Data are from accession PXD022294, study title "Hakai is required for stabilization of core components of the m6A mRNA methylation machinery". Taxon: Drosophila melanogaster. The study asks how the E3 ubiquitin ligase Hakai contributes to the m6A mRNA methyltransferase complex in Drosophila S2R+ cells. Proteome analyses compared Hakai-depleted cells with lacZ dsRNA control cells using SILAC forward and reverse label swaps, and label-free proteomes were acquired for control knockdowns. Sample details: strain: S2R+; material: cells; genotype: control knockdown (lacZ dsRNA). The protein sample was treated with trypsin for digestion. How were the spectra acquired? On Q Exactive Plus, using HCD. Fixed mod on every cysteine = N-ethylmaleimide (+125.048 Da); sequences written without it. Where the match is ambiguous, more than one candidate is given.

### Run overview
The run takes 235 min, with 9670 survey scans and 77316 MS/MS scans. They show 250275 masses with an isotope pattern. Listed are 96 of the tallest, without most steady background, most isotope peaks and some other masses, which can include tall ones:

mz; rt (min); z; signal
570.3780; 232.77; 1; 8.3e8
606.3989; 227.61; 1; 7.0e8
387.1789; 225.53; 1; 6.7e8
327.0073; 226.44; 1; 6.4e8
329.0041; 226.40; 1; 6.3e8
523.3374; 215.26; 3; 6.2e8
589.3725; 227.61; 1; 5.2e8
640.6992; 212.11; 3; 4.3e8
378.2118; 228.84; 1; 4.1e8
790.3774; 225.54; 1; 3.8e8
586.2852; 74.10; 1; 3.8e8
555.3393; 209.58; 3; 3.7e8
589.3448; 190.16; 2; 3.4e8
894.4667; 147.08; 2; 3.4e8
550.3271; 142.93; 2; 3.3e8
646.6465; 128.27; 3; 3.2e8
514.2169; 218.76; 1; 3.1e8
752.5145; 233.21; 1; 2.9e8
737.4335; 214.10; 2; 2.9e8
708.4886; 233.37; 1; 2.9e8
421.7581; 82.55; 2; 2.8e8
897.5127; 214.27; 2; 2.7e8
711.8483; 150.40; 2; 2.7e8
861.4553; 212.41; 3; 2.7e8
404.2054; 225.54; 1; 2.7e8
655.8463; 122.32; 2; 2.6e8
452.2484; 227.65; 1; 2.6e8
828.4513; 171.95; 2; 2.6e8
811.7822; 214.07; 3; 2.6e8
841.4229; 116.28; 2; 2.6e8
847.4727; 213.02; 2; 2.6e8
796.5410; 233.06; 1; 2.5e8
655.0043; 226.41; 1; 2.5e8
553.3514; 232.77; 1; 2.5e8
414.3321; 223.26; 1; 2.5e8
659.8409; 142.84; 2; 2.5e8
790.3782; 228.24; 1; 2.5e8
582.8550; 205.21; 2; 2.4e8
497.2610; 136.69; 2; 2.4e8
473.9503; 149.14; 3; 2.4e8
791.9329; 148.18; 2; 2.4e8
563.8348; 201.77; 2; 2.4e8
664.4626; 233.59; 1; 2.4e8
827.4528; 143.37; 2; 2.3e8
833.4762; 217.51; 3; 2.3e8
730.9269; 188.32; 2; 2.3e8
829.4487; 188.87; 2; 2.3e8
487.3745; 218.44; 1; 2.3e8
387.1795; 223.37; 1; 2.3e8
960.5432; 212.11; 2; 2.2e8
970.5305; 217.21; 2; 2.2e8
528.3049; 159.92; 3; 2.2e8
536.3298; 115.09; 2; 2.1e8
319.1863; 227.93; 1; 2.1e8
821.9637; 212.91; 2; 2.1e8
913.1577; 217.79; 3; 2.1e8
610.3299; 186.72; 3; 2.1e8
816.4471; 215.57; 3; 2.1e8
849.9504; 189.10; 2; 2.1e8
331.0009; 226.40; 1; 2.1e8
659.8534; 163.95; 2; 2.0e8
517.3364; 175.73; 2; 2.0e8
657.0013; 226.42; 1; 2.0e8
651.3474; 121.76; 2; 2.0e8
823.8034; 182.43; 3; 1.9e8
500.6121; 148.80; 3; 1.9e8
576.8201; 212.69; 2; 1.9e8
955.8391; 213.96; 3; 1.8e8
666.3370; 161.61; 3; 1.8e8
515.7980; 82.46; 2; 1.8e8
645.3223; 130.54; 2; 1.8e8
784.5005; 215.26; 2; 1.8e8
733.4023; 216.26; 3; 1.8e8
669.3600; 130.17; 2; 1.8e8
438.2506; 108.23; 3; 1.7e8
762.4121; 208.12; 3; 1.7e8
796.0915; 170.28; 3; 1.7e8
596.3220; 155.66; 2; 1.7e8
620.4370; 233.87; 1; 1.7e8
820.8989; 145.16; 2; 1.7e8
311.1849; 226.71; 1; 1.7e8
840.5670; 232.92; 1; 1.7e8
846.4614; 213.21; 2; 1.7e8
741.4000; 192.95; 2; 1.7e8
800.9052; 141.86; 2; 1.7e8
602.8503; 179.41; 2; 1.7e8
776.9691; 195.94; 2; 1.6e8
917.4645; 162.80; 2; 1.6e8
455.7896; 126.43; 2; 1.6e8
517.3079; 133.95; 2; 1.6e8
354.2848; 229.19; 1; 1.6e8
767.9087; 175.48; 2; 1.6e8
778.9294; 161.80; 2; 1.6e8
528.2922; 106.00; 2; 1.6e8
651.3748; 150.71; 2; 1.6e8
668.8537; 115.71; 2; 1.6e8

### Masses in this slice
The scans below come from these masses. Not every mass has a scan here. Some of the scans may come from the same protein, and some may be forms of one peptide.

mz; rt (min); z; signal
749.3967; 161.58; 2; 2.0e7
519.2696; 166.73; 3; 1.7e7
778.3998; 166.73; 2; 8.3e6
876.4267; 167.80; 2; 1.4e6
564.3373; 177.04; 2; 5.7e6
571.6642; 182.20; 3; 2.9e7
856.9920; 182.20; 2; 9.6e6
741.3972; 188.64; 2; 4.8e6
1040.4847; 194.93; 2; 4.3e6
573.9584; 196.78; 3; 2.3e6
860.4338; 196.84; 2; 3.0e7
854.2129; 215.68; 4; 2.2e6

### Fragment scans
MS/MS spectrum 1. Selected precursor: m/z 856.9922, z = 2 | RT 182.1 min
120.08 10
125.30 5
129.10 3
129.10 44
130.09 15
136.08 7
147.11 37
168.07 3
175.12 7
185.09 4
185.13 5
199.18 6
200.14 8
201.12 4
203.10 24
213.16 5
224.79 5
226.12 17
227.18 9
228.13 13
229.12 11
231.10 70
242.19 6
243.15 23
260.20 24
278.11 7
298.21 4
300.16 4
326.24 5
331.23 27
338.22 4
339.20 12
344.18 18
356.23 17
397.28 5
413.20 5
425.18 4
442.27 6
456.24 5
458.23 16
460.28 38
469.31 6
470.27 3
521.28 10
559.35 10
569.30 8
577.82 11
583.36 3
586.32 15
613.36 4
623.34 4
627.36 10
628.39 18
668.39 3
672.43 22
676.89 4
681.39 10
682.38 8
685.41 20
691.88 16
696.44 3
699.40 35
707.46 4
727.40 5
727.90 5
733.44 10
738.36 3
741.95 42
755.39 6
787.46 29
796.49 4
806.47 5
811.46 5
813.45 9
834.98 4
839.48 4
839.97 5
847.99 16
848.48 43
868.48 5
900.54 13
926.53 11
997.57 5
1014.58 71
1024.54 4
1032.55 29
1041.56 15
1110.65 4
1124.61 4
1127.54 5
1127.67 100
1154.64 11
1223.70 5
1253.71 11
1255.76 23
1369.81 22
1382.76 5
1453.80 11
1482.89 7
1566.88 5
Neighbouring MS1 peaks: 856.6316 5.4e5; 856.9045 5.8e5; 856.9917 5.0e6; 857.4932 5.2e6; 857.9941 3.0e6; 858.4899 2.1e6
Matched peaks: 129.10 (y(1)-H2O), 130.09 (y(1)-NH3), 147.11 (y(1)), 185.13 (int(AL)), 200.14 (int(LN-CO)), 201.12 (int(ID-CO)), 203.10 (a(2)), 213.16 (int(LV)), 228.13 (int(LN)), 229.12 (int(ID)), 231.10 (b(2)), 242.19 (y(2)-H2O), 243.15 (int(NK)), 260.20 (y(2)), 300.16 (int(VEA)), 331.23 (y(3)), 344.18 (b(3)), 356.23 (int(LNK)), 442.27 (y(4)-H2O), 456.24 (int(LNID)), 458.23 (b(4)), 460.28 (y(4)), 469.31 (int(LNKL)), 470.27 (int(NKLN)), 521.28 (b(9)++), 559.35 (y(5)), 569.30 (b(5)-NH3), 577.82 (b(10)++), 586.32 (b(5)), 627.36 (b(11)++), 628.39 (y(11)++), 672.43 (y(6)), 676.89 (y(12)-NH3++), 681.39 (b(6)-H2O), 682.38 (b(6)-NH3), 685.41 (y(12)++), 691.88 (b(12)++), 699.40 (b(6)), 727.40 (b(13)++), 727.90 (b(13)++ isotope), 733.44 (y(13)-NH3++), 741.95 (y(13)++), 787.46 (y(7)), 806.47 (y(14)++), 813.45 (b(7)), 847.99 (precursor-H2O++), 848.48 (precursor-NH3++), 900.54 (y(8)), 926.53 (b(8)), 997.57 (y(9)-NH3), 1014.58 (y(9)), 1024.54 (b(9)-NH3), 1041.56 (b(9)), 1110.65 (y(10)-NH3), 1127.67 (y(10)), 1154.64 (b(10)), 1253.71 (b(11)), 1255.76 (y(11)), 1369.81 (y(12)), 1382.76 (b(12)), 1453.80 (b(13)), 1482.89 (y(13)), 1566.88 (b(14))
Peptide: TELNKLNIDLVEALK
Reliability: high, 99%
Lower-ranked matches: -
From: Pyridoxal-dependent decarboxylase domain-containing protein 1 (Dmel\CG1486, Q9VRG8)

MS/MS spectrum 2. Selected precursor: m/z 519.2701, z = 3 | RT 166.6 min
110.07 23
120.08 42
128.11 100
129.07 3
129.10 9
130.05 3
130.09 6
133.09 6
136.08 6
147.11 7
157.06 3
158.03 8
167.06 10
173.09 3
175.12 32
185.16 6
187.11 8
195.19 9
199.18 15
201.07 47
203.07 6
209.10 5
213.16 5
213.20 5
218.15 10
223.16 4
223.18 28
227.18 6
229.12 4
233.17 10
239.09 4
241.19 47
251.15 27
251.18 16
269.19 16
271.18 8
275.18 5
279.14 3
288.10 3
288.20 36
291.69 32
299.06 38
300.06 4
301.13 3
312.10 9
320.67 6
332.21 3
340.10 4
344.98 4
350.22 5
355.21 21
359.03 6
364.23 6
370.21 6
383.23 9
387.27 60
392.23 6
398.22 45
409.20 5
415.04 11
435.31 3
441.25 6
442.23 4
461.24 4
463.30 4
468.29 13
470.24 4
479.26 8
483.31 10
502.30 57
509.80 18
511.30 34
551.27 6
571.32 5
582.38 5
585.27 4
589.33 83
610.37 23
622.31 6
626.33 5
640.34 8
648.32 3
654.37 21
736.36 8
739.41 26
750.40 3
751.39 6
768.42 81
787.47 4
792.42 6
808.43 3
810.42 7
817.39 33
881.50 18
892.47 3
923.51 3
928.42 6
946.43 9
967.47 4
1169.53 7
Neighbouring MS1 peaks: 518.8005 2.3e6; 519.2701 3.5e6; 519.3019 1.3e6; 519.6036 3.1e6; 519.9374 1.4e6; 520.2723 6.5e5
Matched peaks: 110.07 (imm(H)), 120.08 (imm(F)), 175.12 (y(1)), 233.17 (a(2)), 271.18 (y(2)-NH3), 288.20 (y(2)), 350.22 (int(HLV)), 364.23 (int(IHL)), 370.21 (b(6)++), 387.27 (y(3)), 398.22 (b(3)), 409.20 (y(6)++), 463.30 (int(IHLV)), 479.26 (int(HLVE)), 483.31 (a(4)), 502.30 (y(4)), 511.30 (b(4)), 571.32 (y(5)-H2O), 582.38 (a(5)), 585.27 (b(9)++), 589.33 (y(5)), 610.37 (b(5)), 648.32 (y(10)++), 739.41 (b(6)), 817.39 (y(6)), 928.42 (y(7)-H2O), 946.43 (y(7)), 967.47 (b(7)), 1169.53 (b(9))
Peptide: FIHLVECSDVLR
Reliability: high, 99%
Lower-ranked matches: -
From: Pyridoxal-dependent decarboxylase domain-containing protein 1 (Dmel\CG1486, Q9VRG8)

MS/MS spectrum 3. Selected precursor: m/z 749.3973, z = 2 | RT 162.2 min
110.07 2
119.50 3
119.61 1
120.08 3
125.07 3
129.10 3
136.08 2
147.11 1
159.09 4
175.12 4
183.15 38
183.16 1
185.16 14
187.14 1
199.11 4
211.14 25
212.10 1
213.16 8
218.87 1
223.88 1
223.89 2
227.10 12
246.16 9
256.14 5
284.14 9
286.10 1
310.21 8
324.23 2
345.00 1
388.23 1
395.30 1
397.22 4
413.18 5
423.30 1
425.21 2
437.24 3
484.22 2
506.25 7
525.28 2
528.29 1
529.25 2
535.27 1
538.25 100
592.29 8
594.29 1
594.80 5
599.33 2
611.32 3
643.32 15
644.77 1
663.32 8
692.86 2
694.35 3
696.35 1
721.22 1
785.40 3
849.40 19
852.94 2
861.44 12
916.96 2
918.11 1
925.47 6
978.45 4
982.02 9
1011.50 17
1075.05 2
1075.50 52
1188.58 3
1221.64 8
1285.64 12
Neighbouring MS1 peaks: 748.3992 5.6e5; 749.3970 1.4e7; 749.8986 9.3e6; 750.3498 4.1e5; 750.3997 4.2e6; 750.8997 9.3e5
Matched peaks: 159.09 (imm(W)), 175.12 (y(1)), 183.15 (int(PL-CO)), 185.16 (a(2)), 199.11 (int(PE-CO)), 211.14 (int(PL)), 213.16 (b(2)), 227.10 (int(PE)), 310.21 (b(3)), 388.23 (y(4)), 395.30 (a(4)), 413.18 (int(PEW)), 423.30 (b(4)), 425.21 (y(8)++), 437.24 (int(PLPE)), 484.22 (int(PEWA)), 506.25 (y(10)-CH4SO++), 528.29 (y(6)-CH4SO), 529.25 (y(10)-H2O++), 535.27 (y(5)), 538.25 (y(10)++), 592.29 (y(6)), 594.80 (y(11)++), 599.33 (y(7)-CH4SO), 611.32 (y(12)-CH4SO++), 643.32 (y(12)++), 663.32 (y(7)), 692.86 (y(13)++), 694.35 (int(PLPEWA)), 785.40 (y(8)-CH4SO), 849.40 (y(8)), 978.45 (y(9)), 1011.50 (y(10)-CH4SO), 1075.50 (y(10)), 1188.58 (y(11)), 1221.64 (y(12)-CH4SO), 1285.64 (y(12))
Peptide: LVPLPEWAGM(ox)GGVR
Reliability: high, 99%
Lower-ranked matches: -
From: Pyridoxal-dependent decarboxylase domain-containing protein 1 (Dmel\CG1486, Q9VRG8)

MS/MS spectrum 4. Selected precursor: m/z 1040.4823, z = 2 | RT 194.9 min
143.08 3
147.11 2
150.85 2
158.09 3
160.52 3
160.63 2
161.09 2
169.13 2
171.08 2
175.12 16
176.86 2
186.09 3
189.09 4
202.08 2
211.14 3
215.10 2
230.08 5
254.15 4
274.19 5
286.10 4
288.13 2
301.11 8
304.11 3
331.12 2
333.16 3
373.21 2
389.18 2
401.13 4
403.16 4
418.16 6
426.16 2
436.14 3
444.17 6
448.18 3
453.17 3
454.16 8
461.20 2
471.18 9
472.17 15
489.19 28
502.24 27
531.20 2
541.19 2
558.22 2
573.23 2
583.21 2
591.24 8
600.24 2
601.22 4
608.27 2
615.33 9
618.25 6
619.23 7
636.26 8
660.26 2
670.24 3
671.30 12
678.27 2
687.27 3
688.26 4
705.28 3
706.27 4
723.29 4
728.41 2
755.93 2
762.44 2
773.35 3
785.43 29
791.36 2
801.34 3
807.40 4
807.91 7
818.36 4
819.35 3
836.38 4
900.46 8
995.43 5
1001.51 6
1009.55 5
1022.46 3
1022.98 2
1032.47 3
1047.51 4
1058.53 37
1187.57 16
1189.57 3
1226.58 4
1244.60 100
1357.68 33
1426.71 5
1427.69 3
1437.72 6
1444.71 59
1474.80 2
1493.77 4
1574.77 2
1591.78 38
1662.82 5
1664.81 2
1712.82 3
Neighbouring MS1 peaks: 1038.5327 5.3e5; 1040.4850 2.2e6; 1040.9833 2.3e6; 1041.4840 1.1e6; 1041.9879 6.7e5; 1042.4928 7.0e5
Matched peaks: 158.09 (y(1)-NH3), 161.09 (a(2)), 171.08 (b(2)-H2O), 175.12 (y(1)), 186.09 (int(NA)), 189.09 (b(2)), 202.08 (int(DN-CO)), 230.08 (int(DN)), 274.19 (y(2)), 286.10 (b(3)-H2O), 301.11 (int(DNA)), 304.11 (b(3)), 331.12 (int(TDN)), 333.16 (int(NAF)), 401.13 (b(4)-NH3), 418.16 (b(4)), 448.18 (int(DNAF)), 461.20 (a(5)), 471.18 (b(5)-H2O), 472.17 (b(5)-NH3), 489.19 (b(5)), 502.24 (y(3)), 608.27 (a(6)), 615.33 (y(4)), 618.25 (b(6)-H2O), 619.23 (b(6)-NH3), 636.26 (b(6)), 705.28 (b(7)-H2O), 706.27 (b(7)-NH3), 723.29 (b(7)), 728.41 (y(5)), 785.43 (y(6)), 818.36 (b(8)-H2O), 819.35 (b(8)-NH3), 836.38 (b(8)), 900.46 (y(7)), 1001.51 (y(8)), 1058.53 (y(9)), 1187.57 (y(10)), 1226.58 (y(11)-H2O), 1244.60 (y(11)), 1357.68 (y(12)), 1426.71 (y(13)-H2O), 1427.69 (y(13)-NH3), 1444.71 (y(13)), 1591.78 (y(14)), 1662.82 (y(15))
Peptide: STDNAFSLGEGTDGLICVR
Reliability: high, 99%
Lower-ranked matches: -
From: Pyridoxal-dependent decarboxylase domain-containing protein 1 (Dmel\CG1486, Q9VRG8)

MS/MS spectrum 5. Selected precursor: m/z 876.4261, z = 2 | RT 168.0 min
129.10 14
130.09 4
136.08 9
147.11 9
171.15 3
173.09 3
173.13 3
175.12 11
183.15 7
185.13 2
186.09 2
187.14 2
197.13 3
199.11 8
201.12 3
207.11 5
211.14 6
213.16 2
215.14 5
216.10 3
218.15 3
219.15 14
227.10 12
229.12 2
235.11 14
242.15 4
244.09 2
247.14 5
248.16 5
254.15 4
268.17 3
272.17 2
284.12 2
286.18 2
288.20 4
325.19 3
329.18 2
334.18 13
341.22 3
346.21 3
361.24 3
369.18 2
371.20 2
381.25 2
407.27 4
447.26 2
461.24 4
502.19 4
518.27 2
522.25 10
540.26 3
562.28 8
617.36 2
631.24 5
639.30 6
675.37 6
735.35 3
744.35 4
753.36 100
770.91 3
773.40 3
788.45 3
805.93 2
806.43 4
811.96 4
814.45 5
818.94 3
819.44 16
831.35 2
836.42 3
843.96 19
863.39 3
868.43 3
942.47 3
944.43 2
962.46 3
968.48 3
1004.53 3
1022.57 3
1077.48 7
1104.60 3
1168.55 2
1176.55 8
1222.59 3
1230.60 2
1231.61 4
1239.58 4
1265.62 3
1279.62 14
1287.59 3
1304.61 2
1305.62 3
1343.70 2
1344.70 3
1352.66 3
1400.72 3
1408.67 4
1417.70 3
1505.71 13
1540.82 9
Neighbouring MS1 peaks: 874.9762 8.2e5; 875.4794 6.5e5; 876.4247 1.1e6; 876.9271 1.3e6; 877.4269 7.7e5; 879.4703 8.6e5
Matched peaks: 129.10 (y(1)-H2O), 130.09 (y(1)-NH3), 147.11 (y(1)), 201.12 (y(2)-NH3), 218.15 (y(2)), 219.15 (a(2)), 247.14 (b(2)), 284.12 (int(PEG)), 329.18 (y(3)-NH3), 346.21 (y(3)), 461.24 (y(4)), 502.19 (int(PEGW(diox))), 562.28 (y(5)), 631.24 (int(PEGW(diox)E)), 675.37 (y(6)), 744.35 (y(13)-H2O++), 753.36 (y(13)++), 788.45 (y(7)), 1004.53 (y(9)), 1077.48 (b(9)), 1222.59 (y(10)), 1279.62 (y(11)), 1408.67 (y(12)), 1505.71 (y(13))
Peptide: FVPEGW(diox)ESLLTDQAK
Reliability: fairly high, 90%
Lower-ranked matches: -
From: Pyridoxal-dependent decarboxylase domain-containing protein 1 (Dmel\CG1486, Q9VRG8)

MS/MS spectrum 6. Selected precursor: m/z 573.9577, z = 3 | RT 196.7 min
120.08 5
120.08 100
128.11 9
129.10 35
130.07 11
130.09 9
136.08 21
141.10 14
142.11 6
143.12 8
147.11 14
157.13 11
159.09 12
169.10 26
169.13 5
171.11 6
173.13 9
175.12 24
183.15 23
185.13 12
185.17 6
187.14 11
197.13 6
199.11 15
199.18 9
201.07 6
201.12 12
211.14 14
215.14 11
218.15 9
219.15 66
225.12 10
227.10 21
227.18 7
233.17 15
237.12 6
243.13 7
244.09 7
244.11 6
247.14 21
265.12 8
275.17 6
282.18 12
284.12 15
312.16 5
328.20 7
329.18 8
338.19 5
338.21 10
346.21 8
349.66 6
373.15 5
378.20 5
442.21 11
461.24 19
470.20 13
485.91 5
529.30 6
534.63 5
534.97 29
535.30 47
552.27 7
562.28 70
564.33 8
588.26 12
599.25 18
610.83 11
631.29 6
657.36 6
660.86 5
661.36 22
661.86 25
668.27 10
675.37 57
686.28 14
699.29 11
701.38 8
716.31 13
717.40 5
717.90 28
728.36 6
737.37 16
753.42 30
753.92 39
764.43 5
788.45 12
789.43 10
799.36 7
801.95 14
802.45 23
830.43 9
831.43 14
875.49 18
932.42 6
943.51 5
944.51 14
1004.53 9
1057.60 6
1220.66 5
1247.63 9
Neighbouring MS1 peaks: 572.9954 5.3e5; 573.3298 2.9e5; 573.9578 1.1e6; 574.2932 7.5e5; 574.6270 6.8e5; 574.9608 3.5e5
Against scan 5, this peptide measures about 31.99 Da lighter. The peaks in common include scan 5's y(1), y(2), y(3), y(4), y(5), y(6), y(7) and y(9). Shifted by that mass, divided by the ion's charge: scan 5's y(11) to 1247.63, y(13)++ to 737.37.
Matched peaks: 120.08 (imm(F)), 129.10 (y(1)-H2O), 130.09 (y(1)-NH3), 147.11 (y(1)), 159.09 (imm(W)), 201.12 (y(2)-NH3), 218.15 (y(2)), 219.15 (a(2)), 247.14 (b(2)), 284.12 (int(PEG)), 328.20 (y(3)-H2O), 329.18 (y(3)-NH3), 338.19 (y(6)++), 346.21 (y(3)), 373.15 (int(EGW)), 461.24 (y(4)), 470.20 (int(PEGW)), 562.28 (y(5)), 599.25 (int(PEGWE)), 657.36 (y(6)-H2O), 675.37 (y(6)), 686.28 (int(PEGWES)), 728.36 (y(13)-H2O++), 737.37 (y(13)++), 788.45 (y(7)), 875.49 (y(8)), 932.42 (b(8)), 1004.53 (y(9)), 1247.63 (y(11))
Peptide: FVPEGWESLLTDQAK
Reliability: high, 99%
Lower-ranked matches: -
From: Pyridoxal-dependent decarboxylase domain-containing protein 1 (Dmel\CG1486, Q9VRG8)

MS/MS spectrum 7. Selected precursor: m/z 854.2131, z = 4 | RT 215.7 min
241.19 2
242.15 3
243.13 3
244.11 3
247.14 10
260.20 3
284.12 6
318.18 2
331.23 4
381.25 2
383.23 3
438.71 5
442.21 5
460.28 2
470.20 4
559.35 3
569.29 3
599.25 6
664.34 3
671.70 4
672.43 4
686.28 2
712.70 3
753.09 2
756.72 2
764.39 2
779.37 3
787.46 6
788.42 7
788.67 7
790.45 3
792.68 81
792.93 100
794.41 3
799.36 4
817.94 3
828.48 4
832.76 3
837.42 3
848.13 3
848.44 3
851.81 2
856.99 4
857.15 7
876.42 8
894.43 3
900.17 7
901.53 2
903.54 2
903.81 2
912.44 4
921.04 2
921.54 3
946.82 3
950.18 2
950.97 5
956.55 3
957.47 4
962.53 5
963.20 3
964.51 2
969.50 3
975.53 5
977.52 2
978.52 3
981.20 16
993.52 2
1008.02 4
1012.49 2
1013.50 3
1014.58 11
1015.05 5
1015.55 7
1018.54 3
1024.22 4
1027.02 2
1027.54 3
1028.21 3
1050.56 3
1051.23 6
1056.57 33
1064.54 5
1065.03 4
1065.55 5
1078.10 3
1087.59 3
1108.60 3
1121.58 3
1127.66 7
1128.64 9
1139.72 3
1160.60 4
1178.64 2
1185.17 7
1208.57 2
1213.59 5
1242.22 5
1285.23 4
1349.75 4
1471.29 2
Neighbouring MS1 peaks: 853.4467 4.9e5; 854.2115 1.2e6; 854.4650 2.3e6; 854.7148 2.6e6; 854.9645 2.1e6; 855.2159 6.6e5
Against scan 1, this peptide measures about 1700.85 Da heavier. The peaks in common include that scan's y(2), y(3), y(4), y(5), y(6), y(7), y(9) and y(10).
Matched peaks: 247.14 (b(2)), 260.20 (y(2)), 284.12 (int(PEG)), 331.23 (y(3)), 460.28 (y(4)), 470.20 (int(PEGW)), 559.35 (y(5)), 599.25 (int(PEGWE)), 672.43 (y(6)), 686.28 (int(PEGWES)), 787.46 (y(7)), 790.45 (y(21)+++), 792.68 (y(28)++++), 792.93 (y(28)++++ isotope), 856.99 (y(15)++), 857.15 (y(23)+++), 900.17 (y(24)+++), 921.04 (y(16)++), 921.54 (y(16)++ isotope), 956.55 (y(17)++), 957.47 (b(17)-H2O++), 981.20 (y(26)+++), 1014.58 (y(9)), 1024.22 (y(27)+++), 1056.57 (y(28)+++), 1078.10 (y(19)++), 1127.66 (y(10)), 1128.64 (y(20)++), 1185.17 (y(21)++), 1285.23 (y(23)++), 1349.75 (y(24)++), 1471.29 (y(26)++)
Peptide: FVPEGWESLLTDQAKTELNKLNIDLVEALK
Reliability: high, 99%
Lower-ranked matches: -
From: Pyridoxal-dependent decarboxylase domain-containing protein 1 (Dmel\CG1486, Q9VRG8)

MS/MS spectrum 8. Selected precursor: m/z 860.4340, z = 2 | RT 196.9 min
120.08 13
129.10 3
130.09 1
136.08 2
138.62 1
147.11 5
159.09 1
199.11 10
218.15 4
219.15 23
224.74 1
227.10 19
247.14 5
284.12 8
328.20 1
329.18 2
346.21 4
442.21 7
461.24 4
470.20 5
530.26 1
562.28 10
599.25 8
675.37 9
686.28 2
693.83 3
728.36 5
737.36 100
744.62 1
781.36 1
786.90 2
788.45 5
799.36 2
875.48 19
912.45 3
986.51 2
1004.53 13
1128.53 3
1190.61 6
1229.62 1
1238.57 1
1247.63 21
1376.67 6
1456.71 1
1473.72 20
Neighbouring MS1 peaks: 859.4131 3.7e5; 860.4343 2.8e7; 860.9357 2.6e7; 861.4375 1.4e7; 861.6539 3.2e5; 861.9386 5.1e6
Same neutral mass as scan 6, at another charge and at about the same time. Recurring here: that scan's y(4), y(5), y(6), y(7), y(8), y(9), y(11) and y(13)++.
Matched peaks: 120.08 (imm(F)), 129.10 (y(1)-H2O), 130.09 (y(1)-NH3), 147.11 (y(1)), 159.09 (imm(W)), 199.11 (int(PE-CO)), 218.15 (y(2)), 219.15 (a(2)), 227.10 (int(PE)), 247.14 (b(2)), 284.12 (int(PEG)), 328.20 (y(3)-H2O), 329.18 (y(3)-NH3), 346.21 (y(3)), 461.24 (y(4)), 470.20 (int(PEGW)), 530.26 (b(5)), 562.28 (y(5)), 599.25 (int(PEGWE)), 675.37 (y(6)), 686.28 (int(PEGWES)), 728.36 (y(13)-H2O++), 737.36 (y(13)++), 786.90 (y(14)++), 788.45 (y(7)), 875.48 (y(8)), 986.51 (y(9)-H2O), 1004.53 (y(9)), 1190.61 (y(10)), 1229.62 (y(11)-H2O), 1247.63 (y(11)), 1376.67 (y(12)), 1473.72 (y(13))
Peptide: FVPEGWESLLTDQAK
Reliability: high, 99%
Lower-ranked matches: -
From: Pyridoxal-dependent decarboxylase domain-containing protein 1 (Dmel\CG1486, Q9VRG8)

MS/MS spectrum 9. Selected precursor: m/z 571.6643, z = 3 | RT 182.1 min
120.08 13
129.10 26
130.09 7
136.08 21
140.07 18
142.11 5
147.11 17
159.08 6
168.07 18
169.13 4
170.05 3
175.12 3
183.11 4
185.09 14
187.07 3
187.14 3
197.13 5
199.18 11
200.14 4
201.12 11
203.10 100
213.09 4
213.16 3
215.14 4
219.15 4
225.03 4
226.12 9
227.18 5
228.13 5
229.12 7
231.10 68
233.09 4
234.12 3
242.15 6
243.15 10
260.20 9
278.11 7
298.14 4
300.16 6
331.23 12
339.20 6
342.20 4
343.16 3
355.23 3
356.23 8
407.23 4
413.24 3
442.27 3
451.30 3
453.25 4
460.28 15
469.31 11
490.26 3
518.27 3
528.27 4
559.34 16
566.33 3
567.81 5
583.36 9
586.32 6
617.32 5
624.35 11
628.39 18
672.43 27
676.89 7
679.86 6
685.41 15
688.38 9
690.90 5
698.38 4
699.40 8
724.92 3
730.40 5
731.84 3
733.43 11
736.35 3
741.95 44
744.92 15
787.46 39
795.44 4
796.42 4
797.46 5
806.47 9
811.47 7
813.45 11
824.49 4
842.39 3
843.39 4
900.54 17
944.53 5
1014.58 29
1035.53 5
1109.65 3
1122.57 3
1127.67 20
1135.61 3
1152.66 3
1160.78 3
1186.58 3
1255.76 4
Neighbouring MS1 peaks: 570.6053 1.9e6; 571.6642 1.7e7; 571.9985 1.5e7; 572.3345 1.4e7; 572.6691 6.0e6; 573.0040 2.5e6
Same neutral mass as scan 1, in a different charge state and at about the same time. Shared peaks include that scan's y(8), y(9), y(10), y(11), y(11)++, y(12)++, y(13)++ and y(14)++.
Matched peaks: 129.10 (y(1)-H2O), 130.09 (y(1)-NH3), 147.11 (y(1)), 200.14 (int(LN-CO)), 201.12 (int(ID-CO)), 203.10 (a(2)), 213.09 (b(2)-H2O), 213.16 (int(LV)), 228.13 (int(LN)), 229.12 (int(ID)), 231.10 (b(2)), 243.15 (int(NK)), 260.20 (y(2)), 300.16 (int(VEA)), 331.23 (y(3)), 342.20 (int(IDL)), 343.16 (int(NID)), 356.23 (int(LNK)), 407.23 (b(7)++), 413.24 (int(LVEA)), 442.27 (y(4)-H2O), 460.28 (y(4)), 469.31 (int(LNKL)), 559.34 (y(5)), 586.32 (b(5)), 628.39 (y(11)++), 672.43 (y(6)), 676.89 (y(12)-NH3++), 685.41 (y(12)++), 699.40 (b(6)), 733.43 (y(13)-NH3++), 741.95 (y(13)++), 787.46 (y(7)), 795.44 (b(7)-H2O), 796.42 (b(7)-NH3), 797.46 (y(14)-H2O++), 806.47 (y(14)++), 813.45 (b(7)), 900.54 (y(8)), 1014.58 (y(9)), 1109.65 (y(10)-H2O), 1127.67 (y(10)), 1255.76 (y(11))
Peptide: TELNKLNIDLVEALK
Reliability: high, 99%
Lower-ranked matches: -
From: Pyridoxal-dependent decarboxylase domain-containing protein 1 (Dmel\CG1486, Q9VRG8)

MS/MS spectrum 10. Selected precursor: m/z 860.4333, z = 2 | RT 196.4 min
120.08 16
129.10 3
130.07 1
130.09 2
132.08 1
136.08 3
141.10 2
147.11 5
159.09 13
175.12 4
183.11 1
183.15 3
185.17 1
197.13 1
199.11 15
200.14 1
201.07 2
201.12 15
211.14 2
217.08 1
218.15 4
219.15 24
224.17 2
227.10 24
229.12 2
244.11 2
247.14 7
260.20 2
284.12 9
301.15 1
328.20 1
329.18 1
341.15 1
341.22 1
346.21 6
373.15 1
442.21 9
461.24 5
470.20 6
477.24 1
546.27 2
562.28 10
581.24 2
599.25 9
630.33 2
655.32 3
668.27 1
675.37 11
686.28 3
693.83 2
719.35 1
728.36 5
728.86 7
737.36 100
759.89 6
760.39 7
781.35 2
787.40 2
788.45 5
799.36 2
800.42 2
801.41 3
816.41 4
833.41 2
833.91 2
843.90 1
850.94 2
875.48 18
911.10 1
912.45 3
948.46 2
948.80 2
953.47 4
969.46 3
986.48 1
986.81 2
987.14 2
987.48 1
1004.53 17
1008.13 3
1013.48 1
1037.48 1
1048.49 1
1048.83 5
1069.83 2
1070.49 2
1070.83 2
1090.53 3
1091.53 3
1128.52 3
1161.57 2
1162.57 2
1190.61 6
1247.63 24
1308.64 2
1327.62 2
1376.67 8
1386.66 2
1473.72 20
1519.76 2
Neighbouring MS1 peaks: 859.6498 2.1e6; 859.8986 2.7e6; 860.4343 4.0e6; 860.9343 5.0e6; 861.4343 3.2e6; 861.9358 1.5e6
Same neutral mass as scan 6, in a different charge state and at about the same time. Recurring here: that scan's y(4), y(5), y(6), y(7), y(8), y(9), y(11) and y(13)++.
Matched peaks: 120.08 (imm(F)), 129.10 (y(1)-H2O), 130.09 (y(1)-NH3), 147.11 (y(1)), 159.09 (imm(W)), 197.13 (int(VP)), 199.11 (int(PE-CO)), 200.14 (y(2)-H2O), 201.12 (y(2)-NH3), 217.08 (int(ES)), 218.15 (y(2)), 219.15 (a(2)), 227.10 (int(PE)), 244.11 (int(GW)), 247.14 (b(2)), 284.12 (int(PEG)), 328.20 (y(3)-H2O), 329.18 (y(3)-NH3), 346.21 (y(3)), 373.15 (int(EGW)), 461.24 (y(4)), 470.20 (int(PEGW)), 562.28 (y(5)), 599.25 (int(PEGWE)), 675.37 (y(6)), 686.28 (int(PEGWES)), 728.36 (y(13)-H2O++), 728.86 (y(13)-H2O++ isotope), 737.36 (y(13)++), 788.45 (y(7)), 875.48 (y(8)), 1004.53 (y(9)), 1190.61 (y(10)), 1247.63 (y(11)), 1376.67 (y(12)), 1473.72 (y(13))
Peptide: FVPEGWESLLTDQAK
Reliability: high, 99%
Lower-ranked matches: -
From: Pyridoxal-dependent decarboxylase domain-containing protein 1 (Dmel\CG1486, Q9VRG8)

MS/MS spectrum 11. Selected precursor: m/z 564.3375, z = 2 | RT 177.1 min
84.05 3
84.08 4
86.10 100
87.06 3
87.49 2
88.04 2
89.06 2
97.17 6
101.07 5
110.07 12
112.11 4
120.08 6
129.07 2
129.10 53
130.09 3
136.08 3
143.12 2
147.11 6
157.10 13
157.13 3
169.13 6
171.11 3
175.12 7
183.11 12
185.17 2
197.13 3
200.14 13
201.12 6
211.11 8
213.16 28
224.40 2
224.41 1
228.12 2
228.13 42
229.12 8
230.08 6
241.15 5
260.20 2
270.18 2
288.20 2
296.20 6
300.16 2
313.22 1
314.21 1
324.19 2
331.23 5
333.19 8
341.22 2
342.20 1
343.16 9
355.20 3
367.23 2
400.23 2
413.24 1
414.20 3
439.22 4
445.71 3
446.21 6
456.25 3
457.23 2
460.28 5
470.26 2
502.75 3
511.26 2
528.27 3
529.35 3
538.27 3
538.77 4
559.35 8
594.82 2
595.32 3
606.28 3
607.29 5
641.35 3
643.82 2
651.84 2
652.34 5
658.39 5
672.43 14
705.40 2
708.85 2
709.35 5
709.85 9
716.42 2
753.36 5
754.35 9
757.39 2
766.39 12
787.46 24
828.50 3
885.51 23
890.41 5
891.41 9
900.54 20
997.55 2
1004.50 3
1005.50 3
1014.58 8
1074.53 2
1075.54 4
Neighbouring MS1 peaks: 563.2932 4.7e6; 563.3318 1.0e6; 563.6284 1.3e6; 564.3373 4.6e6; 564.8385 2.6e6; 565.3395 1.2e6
Compared with scan 1, this peptide measures about 585.31 Da lighter. The peaks in common include that scan's y(2), y(3), y(4), y(5), y(6), y(7), y(8) and y(9). Shifted by that mass: that scan's b(7) to 228.13 (b(2) here), b(8) to 341.22 (b(3) here), b(9) to 456.25 (b(4) here).
Matched peaks: 84.05 (imm(E-H2O)), 84.08 (imm(K-NH3)), 86.10 (imm(L/I)), 87.06 (imm(N)), 88.04 (imm(D)), 129.10 (y(1)-H2O), 130.09 (y(1)-NH3), 147.11 (y(1)), 200.14 (a(2)), 211.11 (b(2)-NH3), 228.13 (b(2)), 260.20 (y(2)), 300.16 (int(VEA)), 313.22 (a(3)), 314.21 (y(3)-NH3), 324.19 (b(3)-NH3), 331.23 (y(3)), 341.22 (b(3)), 342.20 (int(IDL)), 343.16 (int(NID)), 413.24 (int(LVEA)), 439.22 (b(4)-NH3), 456.25 (b(4)), 457.23 (int(DLVE)), 460.28 (y(4)), 559.35 (y(5)), 672.43 (y(6)), 787.46 (y(7)), 900.54 (y(8)), 997.55 (y(9)-NH3), 1014.58 (y(9))
Peptide: LNIDLVEALK
Reliability: high, 99%
Lower-ranked matches: -
From: Pyridoxal-dependent decarboxylase domain-containing protein 1 (Dmel\CG1486, Q9VRG8)

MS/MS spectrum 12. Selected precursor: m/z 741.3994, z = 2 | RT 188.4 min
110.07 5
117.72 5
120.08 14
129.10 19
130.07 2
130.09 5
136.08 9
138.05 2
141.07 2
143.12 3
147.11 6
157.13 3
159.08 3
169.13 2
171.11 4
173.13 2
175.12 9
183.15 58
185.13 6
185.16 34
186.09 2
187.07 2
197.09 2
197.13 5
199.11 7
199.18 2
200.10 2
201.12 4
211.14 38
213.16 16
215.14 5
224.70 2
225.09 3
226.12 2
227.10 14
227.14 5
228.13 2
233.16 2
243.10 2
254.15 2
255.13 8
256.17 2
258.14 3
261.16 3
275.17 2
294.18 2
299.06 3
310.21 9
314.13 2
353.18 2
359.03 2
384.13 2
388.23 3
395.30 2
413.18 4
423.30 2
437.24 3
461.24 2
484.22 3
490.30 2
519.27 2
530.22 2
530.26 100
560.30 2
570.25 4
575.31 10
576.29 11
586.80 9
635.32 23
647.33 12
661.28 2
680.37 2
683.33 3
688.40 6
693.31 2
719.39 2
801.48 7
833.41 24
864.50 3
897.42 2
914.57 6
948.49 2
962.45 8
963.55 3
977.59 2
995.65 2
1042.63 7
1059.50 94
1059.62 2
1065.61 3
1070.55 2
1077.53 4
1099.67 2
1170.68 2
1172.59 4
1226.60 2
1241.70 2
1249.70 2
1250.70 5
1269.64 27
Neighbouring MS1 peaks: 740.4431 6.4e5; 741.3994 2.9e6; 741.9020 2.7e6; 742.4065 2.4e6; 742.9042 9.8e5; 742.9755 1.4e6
Against scan 3, the neutral mass is about 16.00 Da lighter. Recurring here: that scan's b(2), b(3), b(4), y(1) and y(4). Shifted by that mass: scan 3's y(5) to 519.27, y(6) to 576.29, y(7) to 647.33, y(8) to 833.41, y(9) to 962.45.
Matched peaks: 169.13 (int(VP-CO)), 175.12 (y(1)), 183.15 (int(PL-CO)), 185.16 (a(2)), 197.13 (int(VP)), 199.11 (int(PE-CO)), 211.14 (int(PL)), 213.16 (b(2)), 227.10 (int(PE)), 310.21 (b(3)), 388.23 (y(4)), 395.30 (a(4)), 413.18 (int(PEW)), 423.30 (b(4)), 437.24 (int(PLPE)), 484.22 (int(PEWA)), 519.27 (y(5)), 530.26 (y(10)++), 576.29 (y(6)), 586.80 (y(11)++), 635.32 (y(12)++), 647.33 (y(7)), 833.41 (y(8)), 962.45 (y(9)), 1059.50 (y(10)), 1172.59 (y(11)), 1269.64 (y(12))
Peptide: LVPLPEWAGMGGVR
Reliability: high, 99%
Lower-ranked matches: -
From: Pyridoxal-dependent decarboxylase domain-containing protein 1 (Dmel\CG1486, Q9VRG8)

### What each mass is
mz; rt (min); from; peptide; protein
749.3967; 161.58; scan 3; LVPLPEWAGM(ox)GGVR; Pyridoxal-dependent decarboxylase domain-containing protein 1 (Q9VRG8)
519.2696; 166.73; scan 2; FIHLVECSDVLR; Pyridoxal-dependent decarboxylase domain-containing protein 1 (Q9VRG8)
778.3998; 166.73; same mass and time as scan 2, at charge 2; FIHLVECSDVLR; Pyridoxal-dependent decarboxylase domain-containing protein 1 (Q9VRG8)
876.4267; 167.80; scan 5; FVPEGW(diox)ESLLTDQAK; Pyridoxal-dependent decarboxylase domain-containing protein 1 (Q9VRG8)
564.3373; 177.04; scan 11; LNIDLVEALK; Pyridoxal-dependent decarboxylase domain-containing protein 1 (Q9VRG8)
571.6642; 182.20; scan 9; TELNKLNIDLVEALK; Pyridoxal-dependent decarboxylase domain-containing protein 1 (Q9VRG8)
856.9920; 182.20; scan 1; TELNKLNIDLVEALK; Pyridoxal-dependent decarboxylase domain-containing protein 1 (Q9VRG8)
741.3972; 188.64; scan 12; LVPLPEWAGMGGVR; Pyridoxal-dependent decarboxylase domain-containing protein 1 (Q9VRG8)
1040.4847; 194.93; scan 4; STDNAFSLGEGTDGLICVR; Pyridoxal-dependent decarboxylase domain-containing protein 1 (Q9VRG8)
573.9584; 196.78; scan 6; FVPEGWESLLTDQAK; Pyridoxal-dependent decarboxylase domain-containing protein 1 (Q9VRG8)
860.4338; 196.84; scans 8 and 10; FVPEGWESLLTDQAK; Pyridoxal-dependent decarboxylase domain-containing protein 1 (Q9VRG8)
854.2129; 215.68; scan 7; FVPEGWESLLTDQAKTELNKLNIDLVEALK; Pyridoxal-dependent decarboxylase domain-containing protein 1 (Q9VRG8)

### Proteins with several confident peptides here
- Scans 1, 2, 3, 4, 5, 6, 7, 8, 9, 10, 11 and 12: 7 peptides of Pyridoxal-dependent decarboxylase domain-containing protein 1 (Dmel\CG1486, Q9VRG8). These scans cover residues 560-634 of its 852 residues.